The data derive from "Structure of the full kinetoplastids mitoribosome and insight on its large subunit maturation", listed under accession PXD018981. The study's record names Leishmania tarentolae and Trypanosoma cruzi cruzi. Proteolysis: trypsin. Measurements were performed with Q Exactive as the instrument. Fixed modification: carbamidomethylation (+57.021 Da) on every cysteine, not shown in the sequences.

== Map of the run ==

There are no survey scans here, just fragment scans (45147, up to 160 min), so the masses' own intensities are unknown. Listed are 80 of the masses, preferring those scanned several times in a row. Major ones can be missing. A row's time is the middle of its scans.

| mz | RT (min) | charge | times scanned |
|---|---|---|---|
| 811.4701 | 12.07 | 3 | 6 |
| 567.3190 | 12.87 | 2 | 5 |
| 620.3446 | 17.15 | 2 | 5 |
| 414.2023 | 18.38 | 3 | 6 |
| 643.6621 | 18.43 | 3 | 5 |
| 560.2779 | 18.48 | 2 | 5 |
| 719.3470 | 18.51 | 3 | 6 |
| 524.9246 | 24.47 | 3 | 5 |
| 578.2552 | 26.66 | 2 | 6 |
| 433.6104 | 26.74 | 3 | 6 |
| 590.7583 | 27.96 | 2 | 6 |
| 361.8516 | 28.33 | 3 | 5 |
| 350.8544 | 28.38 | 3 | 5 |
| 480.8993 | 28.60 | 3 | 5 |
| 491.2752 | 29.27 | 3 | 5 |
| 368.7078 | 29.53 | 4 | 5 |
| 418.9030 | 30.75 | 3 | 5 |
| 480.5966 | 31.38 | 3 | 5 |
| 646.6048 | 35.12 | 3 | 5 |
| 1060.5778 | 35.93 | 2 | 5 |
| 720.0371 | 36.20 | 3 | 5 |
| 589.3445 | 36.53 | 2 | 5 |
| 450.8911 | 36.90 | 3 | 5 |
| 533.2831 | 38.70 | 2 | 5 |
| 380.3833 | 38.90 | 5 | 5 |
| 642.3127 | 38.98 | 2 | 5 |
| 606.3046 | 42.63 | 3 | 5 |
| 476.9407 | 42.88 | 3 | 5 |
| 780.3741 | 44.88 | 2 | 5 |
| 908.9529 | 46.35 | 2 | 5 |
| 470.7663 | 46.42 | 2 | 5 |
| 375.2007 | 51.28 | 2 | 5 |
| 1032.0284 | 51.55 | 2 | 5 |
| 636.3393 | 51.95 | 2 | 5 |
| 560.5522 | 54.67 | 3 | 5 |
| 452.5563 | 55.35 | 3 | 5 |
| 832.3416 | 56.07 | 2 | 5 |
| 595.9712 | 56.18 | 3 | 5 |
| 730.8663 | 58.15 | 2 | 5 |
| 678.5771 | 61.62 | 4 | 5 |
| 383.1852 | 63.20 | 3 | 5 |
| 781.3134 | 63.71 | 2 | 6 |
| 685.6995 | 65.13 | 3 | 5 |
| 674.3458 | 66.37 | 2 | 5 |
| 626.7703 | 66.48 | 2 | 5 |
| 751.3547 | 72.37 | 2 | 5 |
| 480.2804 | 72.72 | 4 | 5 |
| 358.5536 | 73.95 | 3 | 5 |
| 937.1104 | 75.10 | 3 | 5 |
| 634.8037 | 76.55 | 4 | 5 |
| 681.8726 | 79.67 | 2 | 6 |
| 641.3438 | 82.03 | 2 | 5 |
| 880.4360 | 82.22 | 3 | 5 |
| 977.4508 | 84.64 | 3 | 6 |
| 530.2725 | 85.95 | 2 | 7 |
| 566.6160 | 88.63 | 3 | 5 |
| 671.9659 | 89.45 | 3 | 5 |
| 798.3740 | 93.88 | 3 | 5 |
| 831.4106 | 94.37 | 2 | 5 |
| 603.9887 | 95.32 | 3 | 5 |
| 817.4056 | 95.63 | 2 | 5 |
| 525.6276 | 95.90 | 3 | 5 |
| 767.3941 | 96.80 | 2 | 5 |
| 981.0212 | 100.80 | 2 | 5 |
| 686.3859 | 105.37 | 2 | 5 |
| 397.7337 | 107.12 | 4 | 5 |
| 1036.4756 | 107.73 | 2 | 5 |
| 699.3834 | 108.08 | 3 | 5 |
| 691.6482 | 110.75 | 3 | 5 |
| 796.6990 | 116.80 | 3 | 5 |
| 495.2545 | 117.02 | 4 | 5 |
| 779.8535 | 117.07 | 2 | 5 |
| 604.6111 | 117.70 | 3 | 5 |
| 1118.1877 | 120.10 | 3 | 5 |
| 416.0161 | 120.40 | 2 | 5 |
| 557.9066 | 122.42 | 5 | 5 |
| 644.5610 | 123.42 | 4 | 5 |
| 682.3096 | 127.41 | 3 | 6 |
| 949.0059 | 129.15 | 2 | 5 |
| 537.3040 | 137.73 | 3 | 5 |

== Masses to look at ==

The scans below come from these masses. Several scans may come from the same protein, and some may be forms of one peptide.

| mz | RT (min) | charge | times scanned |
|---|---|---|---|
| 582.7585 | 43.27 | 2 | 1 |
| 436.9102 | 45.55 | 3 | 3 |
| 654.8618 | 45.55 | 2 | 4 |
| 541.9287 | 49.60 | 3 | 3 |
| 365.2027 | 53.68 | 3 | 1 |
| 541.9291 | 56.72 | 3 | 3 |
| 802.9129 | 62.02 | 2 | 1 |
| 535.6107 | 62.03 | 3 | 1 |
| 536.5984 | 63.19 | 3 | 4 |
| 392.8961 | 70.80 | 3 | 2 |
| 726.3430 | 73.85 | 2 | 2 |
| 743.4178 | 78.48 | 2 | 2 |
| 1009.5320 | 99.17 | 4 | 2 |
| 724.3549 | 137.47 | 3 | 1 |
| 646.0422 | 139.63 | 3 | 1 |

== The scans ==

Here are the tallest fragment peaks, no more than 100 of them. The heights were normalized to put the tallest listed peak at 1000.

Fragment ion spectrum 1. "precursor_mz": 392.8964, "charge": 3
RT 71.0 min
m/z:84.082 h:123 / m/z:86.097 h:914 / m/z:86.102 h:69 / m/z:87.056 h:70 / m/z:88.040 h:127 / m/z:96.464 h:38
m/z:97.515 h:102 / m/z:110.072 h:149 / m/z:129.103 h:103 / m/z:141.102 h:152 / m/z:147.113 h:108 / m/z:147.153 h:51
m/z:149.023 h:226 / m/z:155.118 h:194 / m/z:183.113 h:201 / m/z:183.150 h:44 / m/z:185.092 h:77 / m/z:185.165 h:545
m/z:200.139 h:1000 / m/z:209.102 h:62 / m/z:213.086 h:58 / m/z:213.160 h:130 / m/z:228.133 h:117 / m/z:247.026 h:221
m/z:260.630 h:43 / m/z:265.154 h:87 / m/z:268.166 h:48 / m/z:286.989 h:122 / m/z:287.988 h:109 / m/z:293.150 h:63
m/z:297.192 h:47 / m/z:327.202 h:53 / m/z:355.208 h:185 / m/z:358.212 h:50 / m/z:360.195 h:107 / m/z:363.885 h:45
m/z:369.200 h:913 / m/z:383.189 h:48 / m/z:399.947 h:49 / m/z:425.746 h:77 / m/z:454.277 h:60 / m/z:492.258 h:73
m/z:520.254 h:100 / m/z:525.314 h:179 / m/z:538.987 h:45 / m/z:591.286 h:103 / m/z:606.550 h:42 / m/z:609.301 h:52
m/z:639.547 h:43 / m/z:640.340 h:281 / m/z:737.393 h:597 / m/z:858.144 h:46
Interpretation: NIVIPDAVHAK - confident, 99%
From: tRNA/rRNA methyltransferase SpoU type domain-containing protein (C3747_1g757, A0A2V2XPT8, Trypanosoma cruzi)
Peak annotations:
* 84.082 = immonium K-NH3
* 86.097 = immonium L/I
* 87.056 = a1
* 88.040 = immonium D
* 110.072 = immonium H
* 129.103 = y1-H2O
* 147.113 = y1
* 185.092 = internal PD-CO
* 185.165 = internal IV-CO
* 200.139 = a2
* 209.102 = internal HA
* 213.086 = internal PD
* 213.160 = internal IV
* 228.133 = b2
* 327.202 = b3
* 355.208 = y3
* 360.195 = y7-H2O^2
* 369.200 = y7^2
* 383.189 = internal PDAV
* 425.746 = y8^2
* 454.277 = y4
* 520.254 = internal PDAVH
* 525.314 = y5
* 591.286 = internal PDAVHA
* 640.340 = y6
* 737.393 = y7

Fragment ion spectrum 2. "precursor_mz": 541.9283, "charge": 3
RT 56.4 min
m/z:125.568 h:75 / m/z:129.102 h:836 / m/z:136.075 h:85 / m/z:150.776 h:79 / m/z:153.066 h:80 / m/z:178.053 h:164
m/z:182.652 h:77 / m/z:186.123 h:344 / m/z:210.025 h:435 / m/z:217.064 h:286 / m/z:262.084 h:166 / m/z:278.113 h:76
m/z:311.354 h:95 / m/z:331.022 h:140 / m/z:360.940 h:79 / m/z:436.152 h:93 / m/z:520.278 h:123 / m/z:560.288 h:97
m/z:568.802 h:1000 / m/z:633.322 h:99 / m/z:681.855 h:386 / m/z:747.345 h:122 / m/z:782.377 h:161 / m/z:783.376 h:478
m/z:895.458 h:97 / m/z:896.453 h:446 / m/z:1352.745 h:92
Interpretation: M[+15.9949]NPEPPTPGMPQRR - probable, 90%
From: Uncharacterized protein (C3747_87g53, A0A2V2WLL9, Trypanosoma cruzi)
Peak annotations:
* 262.084 = b2
* 520.278 = y9^2
* 560.288 = y10-NH3^2
* 568.802 = y10^2
* 633.322 = y11^2
* 681.855 = y12^2

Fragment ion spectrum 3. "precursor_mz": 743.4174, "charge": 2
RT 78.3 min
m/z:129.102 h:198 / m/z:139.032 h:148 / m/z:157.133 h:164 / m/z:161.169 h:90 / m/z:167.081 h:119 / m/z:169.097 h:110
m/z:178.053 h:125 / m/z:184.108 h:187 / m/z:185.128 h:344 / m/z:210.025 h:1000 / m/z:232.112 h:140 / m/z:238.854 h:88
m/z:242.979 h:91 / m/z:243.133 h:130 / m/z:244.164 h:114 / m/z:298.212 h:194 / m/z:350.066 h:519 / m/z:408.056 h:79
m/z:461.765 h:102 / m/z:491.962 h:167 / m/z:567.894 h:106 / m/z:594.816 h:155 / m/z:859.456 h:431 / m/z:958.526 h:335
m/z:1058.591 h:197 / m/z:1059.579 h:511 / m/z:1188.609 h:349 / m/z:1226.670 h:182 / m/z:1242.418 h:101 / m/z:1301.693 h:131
Interpretation: IAIETVDGEVVKGR - probable, 90%
From: Uncharacterized protein (C3747_87g53, A0A2V2WLL9, Trypanosoma cruzi)
Peak annotations:
* 157.133 = a2
* 185.128 = b2
* 298.212 = b3
* 594.816 = y11^2
* 859.456 = y8
* 958.526 = y9
* 1059.579 = y10
* 1188.609 = y11
* 1301.693 = y12

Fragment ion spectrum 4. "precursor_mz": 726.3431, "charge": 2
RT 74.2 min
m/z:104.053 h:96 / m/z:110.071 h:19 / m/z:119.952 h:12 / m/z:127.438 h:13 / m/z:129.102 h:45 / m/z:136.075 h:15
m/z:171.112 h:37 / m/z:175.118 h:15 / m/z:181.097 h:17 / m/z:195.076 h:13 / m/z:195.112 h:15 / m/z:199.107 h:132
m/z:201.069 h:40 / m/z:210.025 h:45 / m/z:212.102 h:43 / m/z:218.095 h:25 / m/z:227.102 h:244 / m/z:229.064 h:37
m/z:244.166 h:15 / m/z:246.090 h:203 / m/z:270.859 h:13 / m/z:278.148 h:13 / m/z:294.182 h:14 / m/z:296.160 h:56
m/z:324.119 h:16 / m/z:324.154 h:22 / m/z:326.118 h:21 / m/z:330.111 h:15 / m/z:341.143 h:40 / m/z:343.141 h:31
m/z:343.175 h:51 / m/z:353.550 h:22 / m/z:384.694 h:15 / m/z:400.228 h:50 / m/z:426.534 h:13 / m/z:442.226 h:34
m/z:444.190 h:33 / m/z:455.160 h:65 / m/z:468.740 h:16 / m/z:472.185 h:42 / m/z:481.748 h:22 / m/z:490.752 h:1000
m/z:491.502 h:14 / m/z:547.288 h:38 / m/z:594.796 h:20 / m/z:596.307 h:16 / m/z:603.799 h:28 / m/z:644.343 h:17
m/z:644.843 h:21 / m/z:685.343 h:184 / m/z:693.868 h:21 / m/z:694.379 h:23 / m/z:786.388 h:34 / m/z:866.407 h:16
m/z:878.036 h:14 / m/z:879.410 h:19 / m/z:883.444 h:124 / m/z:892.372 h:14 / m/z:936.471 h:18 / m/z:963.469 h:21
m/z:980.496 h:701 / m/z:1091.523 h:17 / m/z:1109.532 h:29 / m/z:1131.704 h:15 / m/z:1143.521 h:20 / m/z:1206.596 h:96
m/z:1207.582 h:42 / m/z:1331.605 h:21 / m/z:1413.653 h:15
Interpretation: MNPEPPTPGMPQR - confident, 99%
From: Uncharacterized protein (C3747_87g53, A0A2V2WLL9, Trypanosoma cruzi)
Peak annotations:
* 104.053 = immonium M
* 171.112 = internal PT-CO
* 175.118 = y1
* 181.097 = internal PT-H2O
* 195.112 = internal PP
* 199.107 = internal PT
* 212.102 = internal NP
* 218.095 = a2
* 227.102 = internal PE
* 229.064 = b2-NH3
* 246.090 = b2
* 278.148 = internal PPT-H2O
* 296.160 = internal PPT
* 324.154 = internal PEP
* 326.118 = b3-NH3
* 341.143 = internal NPE
* 343.141 = b3
* 343.175 = y6^2
* 384.694 = y7-H2O^2
* 400.228 = y3
* 442.226 = y8^2
* 444.190 = a4
* 455.160 = b4-NH3
* 472.185 = b4
* 481.748 = y9-H2O^2
* 490.752 = y9^2
* 594.796 = y11-H2O^2
* 603.799 = y11^2
* 685.343 = y6
* 786.388 = y7
* 883.444 = y8
* 963.469 = y9-NH3
* 980.496 = y9
* 1091.523 = y10-H2O
* 1109.532 = y10
* 1206.596 = y11

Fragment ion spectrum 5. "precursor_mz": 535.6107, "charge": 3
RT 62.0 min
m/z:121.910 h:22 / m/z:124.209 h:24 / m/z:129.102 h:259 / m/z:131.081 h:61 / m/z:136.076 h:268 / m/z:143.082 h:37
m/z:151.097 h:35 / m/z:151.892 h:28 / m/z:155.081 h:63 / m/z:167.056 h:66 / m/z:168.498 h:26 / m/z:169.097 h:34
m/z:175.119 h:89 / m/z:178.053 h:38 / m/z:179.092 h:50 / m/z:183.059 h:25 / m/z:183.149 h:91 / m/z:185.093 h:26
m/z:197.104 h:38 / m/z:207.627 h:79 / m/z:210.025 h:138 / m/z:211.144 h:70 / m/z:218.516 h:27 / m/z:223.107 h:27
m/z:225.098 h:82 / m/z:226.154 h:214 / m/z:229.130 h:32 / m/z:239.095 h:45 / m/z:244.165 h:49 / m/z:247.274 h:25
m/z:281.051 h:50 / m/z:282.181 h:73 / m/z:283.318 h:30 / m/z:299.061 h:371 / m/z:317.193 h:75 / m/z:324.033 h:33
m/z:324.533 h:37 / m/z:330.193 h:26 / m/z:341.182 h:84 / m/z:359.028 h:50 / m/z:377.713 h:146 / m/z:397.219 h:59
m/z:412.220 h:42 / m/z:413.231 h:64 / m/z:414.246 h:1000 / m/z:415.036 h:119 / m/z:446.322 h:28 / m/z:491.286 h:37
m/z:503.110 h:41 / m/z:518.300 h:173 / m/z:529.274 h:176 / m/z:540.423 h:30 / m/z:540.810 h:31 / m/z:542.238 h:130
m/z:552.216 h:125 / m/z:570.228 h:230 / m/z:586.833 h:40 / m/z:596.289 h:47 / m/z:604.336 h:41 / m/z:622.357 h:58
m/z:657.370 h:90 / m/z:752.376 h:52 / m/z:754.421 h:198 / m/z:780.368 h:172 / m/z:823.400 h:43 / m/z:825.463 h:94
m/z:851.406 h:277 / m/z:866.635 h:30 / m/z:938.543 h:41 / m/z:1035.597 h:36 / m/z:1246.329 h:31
Interpretation: [-17.0265]-QAYSHPLAPKDPAAR - confident, 99%
From: tRNA/rRNA methyltransferase SpoU type domain-containing protein (C3747_1g757, A0A2V2XPT8, Trypanosoma cruzi)
Peak annotations:
* 136.076 = immonium Y
* 143.082 = internal AA
* 155.081 = a2
* 169.097 = internal AP
* 175.119 = y1
* 183.149 = internal PL-CO
* 197.104 = internal SH-CO
* 207.627 = y4^2
* 211.144 = internal PL
* 225.098 = internal SH
* 226.154 = internal PK
* 229.130 = y2-NH3
* 282.181 = internal PLA
* 317.193 = y3
* 341.182 = internal PKD
* 377.713 = y7^2
* 397.219 = y4-NH3
* 412.220 = internal APKD
* 413.231 = y8^2
* 414.246 = y4
* 518.300 = y10^2
* 529.274 = y5
* 542.238 = a5
* 552.216 = b5-H2O
* 570.228 = b5
* 586.833 = y11^2
* 596.289 = b11^2
* 622.357 = internal PLAPKD
* 657.370 = y6
* 752.376 = a7
* 754.421 = y7
* 780.368 = b7
* 825.463 = y8
* 851.406 = b8
* 938.543 = y9
* 1035.597 = y10

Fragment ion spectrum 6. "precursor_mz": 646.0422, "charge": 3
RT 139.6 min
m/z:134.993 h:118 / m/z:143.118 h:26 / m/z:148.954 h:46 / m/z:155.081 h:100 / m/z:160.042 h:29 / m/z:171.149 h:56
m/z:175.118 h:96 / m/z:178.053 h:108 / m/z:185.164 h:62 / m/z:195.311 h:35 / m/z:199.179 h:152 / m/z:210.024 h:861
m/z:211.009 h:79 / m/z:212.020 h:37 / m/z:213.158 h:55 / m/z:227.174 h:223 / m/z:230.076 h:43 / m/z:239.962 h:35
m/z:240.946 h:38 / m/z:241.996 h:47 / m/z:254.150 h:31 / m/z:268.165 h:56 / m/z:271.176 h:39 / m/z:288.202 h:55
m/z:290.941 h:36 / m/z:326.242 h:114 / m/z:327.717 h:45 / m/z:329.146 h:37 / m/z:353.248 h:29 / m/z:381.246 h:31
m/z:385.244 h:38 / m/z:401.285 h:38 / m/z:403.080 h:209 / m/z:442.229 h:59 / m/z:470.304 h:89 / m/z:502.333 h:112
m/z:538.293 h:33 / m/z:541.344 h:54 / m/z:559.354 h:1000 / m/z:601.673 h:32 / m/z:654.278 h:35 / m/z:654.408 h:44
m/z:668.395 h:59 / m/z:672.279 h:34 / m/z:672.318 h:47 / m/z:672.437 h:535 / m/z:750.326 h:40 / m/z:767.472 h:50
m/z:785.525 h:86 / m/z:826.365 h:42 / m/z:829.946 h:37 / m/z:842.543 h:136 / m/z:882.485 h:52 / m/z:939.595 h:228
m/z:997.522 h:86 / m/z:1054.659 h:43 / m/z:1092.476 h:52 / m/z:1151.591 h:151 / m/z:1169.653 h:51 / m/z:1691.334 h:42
Interpretation: ILVLDNVDDPGLLGTLLR - confident, 99%
From: tRNA/rRNA methyltransferase SpoU type domain-containing protein (C3747_1g757, A0A2V2XPT8, Trypanosoma cruzi)
Peak annotations:
* 155.081 = internal PG
* 175.118 = y1
* 185.164 = internal LV-CO
* 199.179 = a2
* 213.158 = internal LV
* 227.174 = b2
* 230.076 = internal DN
* 268.165 = internal PGL
* 271.176 = y2-NH3
* 288.202 = y2
* 326.242 = b3
* 327.717 = y6-H2O^2
* 329.146 = internal DNV
* 381.246 = internal PGLL
* 385.244 = internal LLGT
* 401.285 = y3
* 442.229 = internal VLDN
* 470.304 = y9^2
* 502.333 = y4
* 541.344 = y5-H2O
* 559.354 = y5
* 668.395 = b6
* 672.437 = y6
* 785.525 = y7
* 842.543 = y8
* 882.485 = b8
* 939.595 = y9
* 997.522 = b9
* 1151.591 = b11
* 1169.653 = y11

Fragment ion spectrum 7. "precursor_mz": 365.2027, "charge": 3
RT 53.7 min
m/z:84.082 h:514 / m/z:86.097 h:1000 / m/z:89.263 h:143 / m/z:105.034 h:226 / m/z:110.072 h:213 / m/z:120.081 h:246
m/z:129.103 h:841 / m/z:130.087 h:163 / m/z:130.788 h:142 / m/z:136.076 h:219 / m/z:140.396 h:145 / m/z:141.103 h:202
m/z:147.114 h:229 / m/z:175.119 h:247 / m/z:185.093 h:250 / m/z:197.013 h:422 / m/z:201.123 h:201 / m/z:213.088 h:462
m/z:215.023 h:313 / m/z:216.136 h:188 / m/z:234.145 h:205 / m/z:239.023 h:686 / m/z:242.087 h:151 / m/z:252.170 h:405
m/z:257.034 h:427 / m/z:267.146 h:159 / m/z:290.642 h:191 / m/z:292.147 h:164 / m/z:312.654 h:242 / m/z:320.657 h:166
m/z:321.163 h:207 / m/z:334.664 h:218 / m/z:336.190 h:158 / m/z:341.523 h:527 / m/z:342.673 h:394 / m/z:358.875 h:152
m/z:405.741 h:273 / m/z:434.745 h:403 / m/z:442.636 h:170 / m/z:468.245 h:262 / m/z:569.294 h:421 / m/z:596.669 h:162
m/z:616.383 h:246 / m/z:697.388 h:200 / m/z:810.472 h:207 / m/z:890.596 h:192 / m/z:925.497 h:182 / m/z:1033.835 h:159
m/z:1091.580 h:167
Interpretation: APDLKTSFSK - confident, 99%
From: Uncharacterized protein (C3747_87g53, A0A2V2WLL9, Trypanosoma cruzi)
Peak annotations:
* 84.082 = immonium K-NH3
* 86.097 = immonium L/I
* 120.081 = immonium F
* 129.103 = y1-H2O
* 130.087 = y1-NH3
* 141.103 = a2
* 147.114 = y1
* 216.136 = y2-H2O
* 234.145 = y2
* 341.523 = y9^3
* 405.741 = y7^2
* 468.245 = y4
* 569.294 = y5
* 697.388 = y6
* 810.472 = y7
* 925.497 = y8

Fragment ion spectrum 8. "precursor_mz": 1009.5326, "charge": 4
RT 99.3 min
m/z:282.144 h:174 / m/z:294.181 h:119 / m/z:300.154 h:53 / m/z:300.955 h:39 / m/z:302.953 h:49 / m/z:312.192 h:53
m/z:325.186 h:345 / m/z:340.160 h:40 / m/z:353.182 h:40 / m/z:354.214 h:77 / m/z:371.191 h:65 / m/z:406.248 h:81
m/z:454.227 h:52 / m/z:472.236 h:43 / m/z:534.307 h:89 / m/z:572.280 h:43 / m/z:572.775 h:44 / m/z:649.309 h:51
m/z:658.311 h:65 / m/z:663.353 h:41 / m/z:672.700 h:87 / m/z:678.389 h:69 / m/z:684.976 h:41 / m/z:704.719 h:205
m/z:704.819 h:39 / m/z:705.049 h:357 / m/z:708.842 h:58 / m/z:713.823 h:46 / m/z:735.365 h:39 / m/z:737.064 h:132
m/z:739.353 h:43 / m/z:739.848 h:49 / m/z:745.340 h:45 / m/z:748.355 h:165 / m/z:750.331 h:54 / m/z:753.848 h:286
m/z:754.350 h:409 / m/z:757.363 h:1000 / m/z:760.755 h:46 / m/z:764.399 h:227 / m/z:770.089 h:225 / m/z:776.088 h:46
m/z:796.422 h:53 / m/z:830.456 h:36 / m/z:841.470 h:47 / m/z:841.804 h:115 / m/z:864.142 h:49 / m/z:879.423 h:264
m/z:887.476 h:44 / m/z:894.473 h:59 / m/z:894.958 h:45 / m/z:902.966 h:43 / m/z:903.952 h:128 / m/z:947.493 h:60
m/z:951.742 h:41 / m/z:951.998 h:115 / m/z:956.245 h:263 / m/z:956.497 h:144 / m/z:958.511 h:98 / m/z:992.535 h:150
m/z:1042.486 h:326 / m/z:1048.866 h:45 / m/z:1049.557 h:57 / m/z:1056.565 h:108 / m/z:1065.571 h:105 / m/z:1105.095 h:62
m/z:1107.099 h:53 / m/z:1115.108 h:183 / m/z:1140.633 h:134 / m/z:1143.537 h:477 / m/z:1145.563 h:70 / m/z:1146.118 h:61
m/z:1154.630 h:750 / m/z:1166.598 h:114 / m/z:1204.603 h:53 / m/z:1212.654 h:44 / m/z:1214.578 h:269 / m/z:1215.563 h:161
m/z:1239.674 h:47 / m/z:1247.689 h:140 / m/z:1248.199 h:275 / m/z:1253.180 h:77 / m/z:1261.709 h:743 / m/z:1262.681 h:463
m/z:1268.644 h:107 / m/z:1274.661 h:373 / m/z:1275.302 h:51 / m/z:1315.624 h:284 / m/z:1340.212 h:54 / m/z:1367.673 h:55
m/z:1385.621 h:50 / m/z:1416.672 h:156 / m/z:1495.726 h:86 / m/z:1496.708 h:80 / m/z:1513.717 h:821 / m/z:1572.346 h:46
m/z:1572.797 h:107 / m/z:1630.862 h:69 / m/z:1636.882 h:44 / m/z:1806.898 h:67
Interpretation: unassigned

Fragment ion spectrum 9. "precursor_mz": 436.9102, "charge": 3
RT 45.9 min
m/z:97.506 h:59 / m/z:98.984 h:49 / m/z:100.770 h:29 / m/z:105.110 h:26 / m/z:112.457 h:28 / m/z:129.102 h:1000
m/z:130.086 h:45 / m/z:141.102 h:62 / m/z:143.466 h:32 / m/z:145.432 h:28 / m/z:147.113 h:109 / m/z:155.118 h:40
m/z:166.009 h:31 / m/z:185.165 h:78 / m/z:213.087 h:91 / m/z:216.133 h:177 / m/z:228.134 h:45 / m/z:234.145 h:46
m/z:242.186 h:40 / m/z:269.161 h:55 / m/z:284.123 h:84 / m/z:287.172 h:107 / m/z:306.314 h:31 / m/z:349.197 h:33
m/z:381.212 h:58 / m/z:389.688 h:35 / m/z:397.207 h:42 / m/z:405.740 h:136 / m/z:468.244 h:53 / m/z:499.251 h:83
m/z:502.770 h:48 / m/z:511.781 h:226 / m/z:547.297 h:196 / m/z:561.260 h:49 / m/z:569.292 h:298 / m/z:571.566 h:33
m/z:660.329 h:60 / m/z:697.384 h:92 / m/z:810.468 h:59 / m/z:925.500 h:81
Relative to scan 7, this peptide measures about 215.12 Da heavier. The peaks in common include scan 7's y1, y2, y4, y5, y6, y7, y7^2 and y8.
Interpretation: SKAPDLKTSFSK - confident, 99%
From: Uncharacterized protein (C3747_87g53, A0A2V2WLL9, Trypanosoma cruzi)
Peak annotations:
* 129.102 = y1-H2O
* 130.086 = y1-NH3
* 147.113 = y1
* 213.087 = internal PD
* 216.133 = b2
* 234.145 = y2
* 242.186 = internal LK
* 269.161 = b3-H2O
* 284.123 = internal APD
* 287.172 = b3
* 349.197 = y6^2
* 381.212 = y3
* 397.207 = internal APDL
* 405.740 = y7^2
* 468.244 = y4
* 499.251 = b5
* 502.770 = y9-H2O^2
* 511.781 = y9^2
* 547.297 = y10^2
* 569.292 = y5
* 697.384 = y6
* 810.468 = y7
* 925.500 = y8

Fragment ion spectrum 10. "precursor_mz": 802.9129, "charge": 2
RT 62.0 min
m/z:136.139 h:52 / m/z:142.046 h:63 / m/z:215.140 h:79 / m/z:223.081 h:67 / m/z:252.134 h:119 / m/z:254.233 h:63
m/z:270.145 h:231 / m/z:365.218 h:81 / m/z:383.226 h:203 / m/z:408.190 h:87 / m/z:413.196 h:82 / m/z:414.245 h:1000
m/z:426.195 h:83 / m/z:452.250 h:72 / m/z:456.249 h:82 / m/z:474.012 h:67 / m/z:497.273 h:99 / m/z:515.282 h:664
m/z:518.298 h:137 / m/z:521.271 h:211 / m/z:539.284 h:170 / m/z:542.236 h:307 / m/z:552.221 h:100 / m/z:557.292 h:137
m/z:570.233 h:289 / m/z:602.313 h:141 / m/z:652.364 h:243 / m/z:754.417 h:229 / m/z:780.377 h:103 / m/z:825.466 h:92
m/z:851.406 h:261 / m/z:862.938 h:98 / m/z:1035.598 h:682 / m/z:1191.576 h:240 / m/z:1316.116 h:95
Same neutral mass as scan 5, at another charge and at about the same time. Shared peaks include scan 5's b5, b7, b8, y4, y7, y8, y10 and y10^2.
Interpretation: [-17.0265]-QAYSHPLAPKDPAAR - probable, 90%
From: tRNA/rRNA methyltransferase SpoU type domain-containing protein (C3747_1g757, A0A2V2XPT8, Trypanosoma cruzi)
Peak annotations:
* 414.245 = y4
* 518.298 = y10^2
* 542.236 = a5
* 552.221 = b5-H2O
* 570.233 = b5
* 754.417 = y7
* 780.377 = b7
* 825.466 = y8
* 851.406 = b8
* 1035.598 = y10
* 1191.576 = b11

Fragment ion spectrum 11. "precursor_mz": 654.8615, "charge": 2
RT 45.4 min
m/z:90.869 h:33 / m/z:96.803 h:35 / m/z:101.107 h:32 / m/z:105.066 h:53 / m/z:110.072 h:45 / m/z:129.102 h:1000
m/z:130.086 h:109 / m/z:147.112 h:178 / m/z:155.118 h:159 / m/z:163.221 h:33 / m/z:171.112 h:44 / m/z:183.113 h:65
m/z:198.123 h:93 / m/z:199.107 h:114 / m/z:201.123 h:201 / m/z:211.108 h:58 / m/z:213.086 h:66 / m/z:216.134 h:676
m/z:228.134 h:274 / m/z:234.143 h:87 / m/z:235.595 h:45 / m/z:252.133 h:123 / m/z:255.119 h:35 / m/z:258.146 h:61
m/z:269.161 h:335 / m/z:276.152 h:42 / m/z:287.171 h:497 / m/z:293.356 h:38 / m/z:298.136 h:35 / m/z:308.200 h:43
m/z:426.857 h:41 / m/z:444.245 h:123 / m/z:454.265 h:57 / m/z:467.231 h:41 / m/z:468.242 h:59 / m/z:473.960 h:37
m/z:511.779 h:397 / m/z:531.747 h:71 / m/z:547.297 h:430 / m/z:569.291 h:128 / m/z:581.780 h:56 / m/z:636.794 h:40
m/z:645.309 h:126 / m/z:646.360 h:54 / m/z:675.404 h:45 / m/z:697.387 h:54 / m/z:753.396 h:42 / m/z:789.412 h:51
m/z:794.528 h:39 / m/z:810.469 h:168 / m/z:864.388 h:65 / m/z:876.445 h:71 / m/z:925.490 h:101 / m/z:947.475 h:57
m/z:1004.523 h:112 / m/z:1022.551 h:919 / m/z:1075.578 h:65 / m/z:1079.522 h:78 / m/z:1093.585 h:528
Same neutral mass as scan 9, at another charge. Shared peaks include that scan's y2, y4, y5, y6, y7, y8, y9^2 and y10^2.
Interpretation: SKAPDLKTSFSK - confident, 99%
From: Uncharacterized protein (C3747_87g53, A0A2V2WLL9, Trypanosoma cruzi)
Peak annotations:
* 101.107 = immonium K
* 129.102 = y1-H2O
* 130.086 = y1-NH3
* 147.112 = y1
* 198.123 = b2-H2O
* 199.107 = b2-NH3
* 213.086 = internal PD
* 216.134 = b2
* 234.143 = y2
* 269.161 = b3-H2O
* 287.171 = b3
* 454.265 = internal PDLK
* 468.242 = y4
* 511.779 = y9^2
* 547.297 = y10^2
* 569.291 = y5
* 697.387 = y6
* 810.469 = y7
* 925.490 = y8
* 1022.551 = y9
* 1075.578 = b10
* 1093.585 = y10

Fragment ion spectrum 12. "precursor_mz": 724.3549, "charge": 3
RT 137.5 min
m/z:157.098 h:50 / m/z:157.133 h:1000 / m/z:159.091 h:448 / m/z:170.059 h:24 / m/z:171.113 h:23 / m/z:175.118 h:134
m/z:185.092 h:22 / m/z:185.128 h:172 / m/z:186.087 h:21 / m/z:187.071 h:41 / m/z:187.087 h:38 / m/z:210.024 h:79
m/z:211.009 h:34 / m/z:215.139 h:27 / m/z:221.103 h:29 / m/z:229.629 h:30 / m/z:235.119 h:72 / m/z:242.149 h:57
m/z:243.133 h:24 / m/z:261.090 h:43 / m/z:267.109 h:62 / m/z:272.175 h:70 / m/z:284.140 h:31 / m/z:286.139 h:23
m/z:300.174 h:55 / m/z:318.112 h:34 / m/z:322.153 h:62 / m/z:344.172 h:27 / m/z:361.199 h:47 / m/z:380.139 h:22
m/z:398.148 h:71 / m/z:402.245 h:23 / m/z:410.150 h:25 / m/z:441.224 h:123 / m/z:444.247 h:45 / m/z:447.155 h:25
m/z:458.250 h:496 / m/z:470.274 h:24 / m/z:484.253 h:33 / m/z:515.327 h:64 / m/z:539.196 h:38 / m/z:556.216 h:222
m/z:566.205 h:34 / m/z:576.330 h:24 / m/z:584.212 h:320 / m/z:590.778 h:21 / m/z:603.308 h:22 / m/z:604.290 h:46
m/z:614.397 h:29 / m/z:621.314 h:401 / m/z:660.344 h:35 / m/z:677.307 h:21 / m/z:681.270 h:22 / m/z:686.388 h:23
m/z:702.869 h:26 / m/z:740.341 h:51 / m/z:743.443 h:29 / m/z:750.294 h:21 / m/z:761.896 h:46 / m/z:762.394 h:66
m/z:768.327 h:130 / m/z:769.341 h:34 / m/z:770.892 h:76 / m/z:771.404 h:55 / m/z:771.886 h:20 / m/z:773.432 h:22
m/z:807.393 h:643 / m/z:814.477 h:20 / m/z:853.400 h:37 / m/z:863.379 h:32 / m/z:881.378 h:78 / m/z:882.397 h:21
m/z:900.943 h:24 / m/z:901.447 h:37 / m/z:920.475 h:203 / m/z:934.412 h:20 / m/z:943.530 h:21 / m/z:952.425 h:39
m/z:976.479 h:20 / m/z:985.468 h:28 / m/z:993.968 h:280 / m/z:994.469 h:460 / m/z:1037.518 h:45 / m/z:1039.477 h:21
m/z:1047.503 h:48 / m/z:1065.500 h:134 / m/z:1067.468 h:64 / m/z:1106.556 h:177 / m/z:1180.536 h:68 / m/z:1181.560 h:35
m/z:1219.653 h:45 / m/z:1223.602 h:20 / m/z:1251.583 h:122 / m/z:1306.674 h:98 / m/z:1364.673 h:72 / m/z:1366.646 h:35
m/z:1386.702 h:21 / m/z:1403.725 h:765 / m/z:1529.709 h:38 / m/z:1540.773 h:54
Interpretation: AIGEMEHPSIWLWYPWR - confident, 99%
From: Uncharacterized protein (C3747_87g53, A0A2V2WLL9, Trypanosoma cruzi)
Peak annotations:
* 157.098 = internal PS-CO
* 157.133 = a2
* 159.091 = immonium W
* 171.113 = internal IG
* 175.118 = y1
* 185.092 = internal PS
* 185.128 = b2
* 187.071 = internal GE
* 229.629 = y3^2
* 235.119 = internal HP
* 242.149 = b3
* 261.090 = internal EM
* 267.109 = internal EH
* 284.140 = internal PW
* 318.112 = internal GEM
* 322.153 = internal HPS
* 344.172 = y2-NH3
* 361.199 = y2
* 380.139 = internal MEH-H2O
* 398.148 = internal MEH
* 441.224 = y3-NH3
* 447.155 = internal GEME
* 458.250 = y3
* 484.253 = internal PSIW
* 604.290 = y4-NH3
* 621.314 = y4
* 740.341 = a7
* 761.896 = y11-H2O^2
* 762.394 = y11-H2O^2 M+1
* 768.327 = b7
* 770.892 = y11^2
* 807.393 = y5
* 900.943 = y13^2
* 901.447 = y13^2 M+1
* 920.475 = y6
* 934.412 = b9-H2O
* 952.425 = b9
* 985.468 = y15-NH3^2
* 993.968 = y15^2
* 994.469 = y15^2 M+1
* 1047.503 = b10-H2O
* 1065.500 = b10
* 1106.556 = y7
* 1219.653 = y8
* 1251.583 = b11
* 1306.674 = y9
* 1364.673 = b12
* 1386.702 = y10-NH3
* 1403.725 = y10
* 1540.773 = y11

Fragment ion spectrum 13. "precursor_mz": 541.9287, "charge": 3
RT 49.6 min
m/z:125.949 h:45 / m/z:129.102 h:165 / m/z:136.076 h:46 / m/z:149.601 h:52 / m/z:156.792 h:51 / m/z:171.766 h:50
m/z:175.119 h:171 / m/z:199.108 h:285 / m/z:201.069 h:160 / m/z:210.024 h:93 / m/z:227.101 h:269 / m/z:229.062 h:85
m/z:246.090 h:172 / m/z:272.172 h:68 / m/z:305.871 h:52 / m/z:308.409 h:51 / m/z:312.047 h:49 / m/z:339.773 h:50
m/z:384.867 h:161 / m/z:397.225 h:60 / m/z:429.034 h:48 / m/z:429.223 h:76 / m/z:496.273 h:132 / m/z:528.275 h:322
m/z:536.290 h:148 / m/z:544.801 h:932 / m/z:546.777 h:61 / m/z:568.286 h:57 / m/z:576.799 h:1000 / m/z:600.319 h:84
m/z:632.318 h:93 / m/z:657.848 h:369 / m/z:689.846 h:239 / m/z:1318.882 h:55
Against scan 4, the neutral mass is about 172.09 Da heavier. Shared peaks include that scan's b2 and y1. Shifted by that mass, divided by the ion's charge: scan 4's y6^2 to 429.223 (y7^2 here), y8^2 to 528.275 (y9^2 here), y9^2 to 576.799 (y10^2 here), y11^2 to 689.846 (y12^2 here).
Interpretation: MNPEPPTPGM[+15.9949]PQRR - probable, 90%
From: Uncharacterized protein (C3747_87g53, A0A2V2WLL9, Trypanosoma cruzi)
Peak annotations:
* 175.119 = y1
* 229.062 = b2-NH3
* 246.090 = b2
* 397.225 = y7-CH4SO^2
* 429.223 = y7^2
* 496.273 = y9-CH4SO^2
* 528.275 = y9^2
* 544.801 = y10-CH4SO^2
* 568.286 = y10-NH3^2
* 576.799 = y10^2
* 632.318 = y11-H2O^2
* 657.848 = y12-CH4SO^2
* 689.846 = y12^2

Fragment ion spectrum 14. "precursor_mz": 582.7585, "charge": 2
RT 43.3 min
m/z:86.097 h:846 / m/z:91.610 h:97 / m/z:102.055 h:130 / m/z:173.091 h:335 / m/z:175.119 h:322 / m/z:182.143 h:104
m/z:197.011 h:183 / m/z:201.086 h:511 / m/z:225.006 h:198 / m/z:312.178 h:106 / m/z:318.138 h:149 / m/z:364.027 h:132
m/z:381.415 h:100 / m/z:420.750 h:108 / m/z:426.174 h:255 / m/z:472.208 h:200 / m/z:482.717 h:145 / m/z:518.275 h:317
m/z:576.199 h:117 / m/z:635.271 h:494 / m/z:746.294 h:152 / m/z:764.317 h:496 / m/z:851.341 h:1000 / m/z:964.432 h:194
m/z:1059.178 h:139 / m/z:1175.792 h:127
Interpretation: EALSEYCHR - confident, 99%
From: tRNA/rRNA methyltransferase SpoU type domain-containing protein (C3747_1g757, A0A2V2XPT8, Trypanosoma cruzi)
Peak annotations:
* 86.097 = immonium L/I
* 102.055 = a1
* 173.091 = a2
* 175.119 = y1
* 201.086 = b2
* 312.178 = y2
* 318.138 = y4^2
* 426.174 = y6^2
* 472.208 = y3
* 482.717 = y7^2
* 635.271 = y4
* 746.294 = y5-H2O
* 764.317 = y5
* 851.341 = y6
* 964.432 = y7

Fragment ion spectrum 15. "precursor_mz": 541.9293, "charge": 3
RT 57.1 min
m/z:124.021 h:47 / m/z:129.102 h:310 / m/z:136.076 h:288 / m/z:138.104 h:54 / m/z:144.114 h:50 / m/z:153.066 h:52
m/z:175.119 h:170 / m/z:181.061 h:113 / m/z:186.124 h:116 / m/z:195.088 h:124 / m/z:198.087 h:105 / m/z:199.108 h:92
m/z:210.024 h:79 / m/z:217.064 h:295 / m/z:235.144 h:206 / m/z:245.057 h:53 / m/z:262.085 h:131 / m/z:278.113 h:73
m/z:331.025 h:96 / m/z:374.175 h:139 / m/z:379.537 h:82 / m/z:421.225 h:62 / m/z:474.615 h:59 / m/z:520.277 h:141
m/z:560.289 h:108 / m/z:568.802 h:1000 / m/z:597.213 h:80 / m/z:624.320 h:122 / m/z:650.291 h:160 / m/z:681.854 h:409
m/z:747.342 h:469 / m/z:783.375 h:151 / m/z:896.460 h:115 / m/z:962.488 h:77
Same precursor as scan 2. The peaks in common include scan 2's b2, y9^2, y10^2 and y12^2.
Interpretation: M[+15.9949]NPEPPTPGMPQRR - probable, 90%
From: Uncharacterized protein (C3747_87g53, A0A2V2WLL9, Trypanosoma cruzi)
Peak annotations:
* 175.119 = y1
* 198.087 = b2-CH4SO
* 245.057 = b2-NH3
* 262.085 = b2
* 421.225 = y7^2
* 520.277 = y9^2
* 560.289 = y10-NH3^2
* 568.802 = y10^2
* 624.320 = y11-H2O^2
* 681.854 = y12^2

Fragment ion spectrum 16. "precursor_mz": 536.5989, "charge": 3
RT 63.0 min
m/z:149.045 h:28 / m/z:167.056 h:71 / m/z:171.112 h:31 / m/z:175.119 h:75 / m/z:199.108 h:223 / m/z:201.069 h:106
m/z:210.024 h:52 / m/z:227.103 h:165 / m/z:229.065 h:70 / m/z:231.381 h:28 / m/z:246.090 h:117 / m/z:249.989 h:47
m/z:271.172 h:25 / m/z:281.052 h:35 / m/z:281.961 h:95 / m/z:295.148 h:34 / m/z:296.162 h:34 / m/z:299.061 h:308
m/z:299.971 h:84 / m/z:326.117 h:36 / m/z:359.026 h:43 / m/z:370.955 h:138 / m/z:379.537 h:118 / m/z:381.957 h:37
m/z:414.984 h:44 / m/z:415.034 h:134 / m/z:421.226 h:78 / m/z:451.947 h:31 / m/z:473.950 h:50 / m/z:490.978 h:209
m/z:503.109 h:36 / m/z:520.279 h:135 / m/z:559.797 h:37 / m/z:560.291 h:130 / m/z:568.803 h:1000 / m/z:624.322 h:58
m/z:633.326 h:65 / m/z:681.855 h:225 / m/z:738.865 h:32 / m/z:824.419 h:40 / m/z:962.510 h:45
Against scan 2, the neutral mass is about 15.99 Da lighter. Shared peaks include scan 2's y9^2, y10^2, y11^2 and y12^2. Moved by the same mass: scan 2's b2 to 246.090.
Interpretation: MNPEPPTPGMPQRR - confident, 99%
From: Uncharacterized protein (C3747_87g53, A0A2V2WLL9, Trypanosoma cruzi)
Peak annotations:
* 171.112 = internal PT-CO
* 175.119 = y1
* 199.108 = internal PT
* 227.103 = internal PE
* 229.065 = b2-NH3
* 246.090 = b2
* 296.162 = internal PPT
* 326.117 = b3-NH3
* 421.226 = y7^2
* 520.279 = y9^2
* 559.797 = y10-H2O^2
* 560.291 = y10-NH3^2
* 568.803 = y10^2
* 624.322 = y11-H2O^2
* 633.326 = y11^2
* 681.855 = y12^2
* 738.865 = y13^2
* 824.419 = y7-NH3

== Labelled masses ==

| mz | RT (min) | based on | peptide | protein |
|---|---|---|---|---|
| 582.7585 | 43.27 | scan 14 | EALSEYCHR | tRNA/rRNA methyltransferase SpoU type domain-containing protein (A0A2V2XPT8) |
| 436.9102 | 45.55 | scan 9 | SKAPDLKTSFSK | Uncharacterized protein (A0A2V2WLL9) |
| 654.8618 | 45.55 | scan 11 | SKAPDLKTSFSK | Uncharacterized protein (A0A2V2WLL9) |
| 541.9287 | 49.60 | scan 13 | MNPEPPTPGM[+15.9949]PQRR | Uncharacterized protein (A0A2V2WLL9) |
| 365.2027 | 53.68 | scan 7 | APDLKTSFSK | Uncharacterized protein (A0A2V2WLL9) |
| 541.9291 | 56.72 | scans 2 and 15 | M[+15.9949]NPEPPTPGMPQRR | Uncharacterized protein (A0A2V2WLL9) |
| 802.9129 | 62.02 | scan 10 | [-17.0265]-QAYSHPLAPKDPAAR | tRNA/rRNA methyltransferase SpoU type domain-containing protein (A0A2V2XPT8) |
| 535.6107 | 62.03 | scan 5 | [-17.0265]-QAYSHPLAPKDPAAR | tRNA/rRNA methyltransferase SpoU type domain-containing protein (A0A2V2XPT8) |
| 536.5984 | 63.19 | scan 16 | MNPEPPTPGMPQRR | Uncharacterized protein (A0A2V2WLL9) |
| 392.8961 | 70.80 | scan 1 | NIVIPDAVHAK | tRNA/rRNA methyltransferase SpoU type domain-containing protein (A0A2V2XPT8) |
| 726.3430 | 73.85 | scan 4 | MNPEPPTPGMPQR | Uncharacterized protein (A0A2V2WLL9) |
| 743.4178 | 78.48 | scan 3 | IAIETVDGEVVKGR | Uncharacterized protein (A0A2V2WLL9) |
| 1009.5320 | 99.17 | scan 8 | unknown | - |
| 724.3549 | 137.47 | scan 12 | AIGEMEHPSIWLWYPWR | Uncharacterized protein (A0A2V2WLL9) |
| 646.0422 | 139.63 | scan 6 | ILVLDNVDDPGLLGTLLR | tRNA/rRNA methyltransferase SpoU type domain-containing protein (A0A2V2XPT8) |

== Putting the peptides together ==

- Scans 1, 5, 6, 10 and 14: 4 peptides of tRNA/rRNA methyltransferase SpoU type domain-containing protein (C3747_1g757, A0A2V2XPT8, Trypanosoma cruzi). These scans cover residues 49-74, 221-238 and 339-347 of its 559 residues.
- Scans 2, 3, 4, 7, 9, 11, 12, 13, 15 and 16: 6 peptides of Uncharacterized protein (C3747_87g53, A0A2V2WLL9, Trypanosoma cruzi). These scans cover residues 16-27, 37-50 and 64-94 of its 429 residues.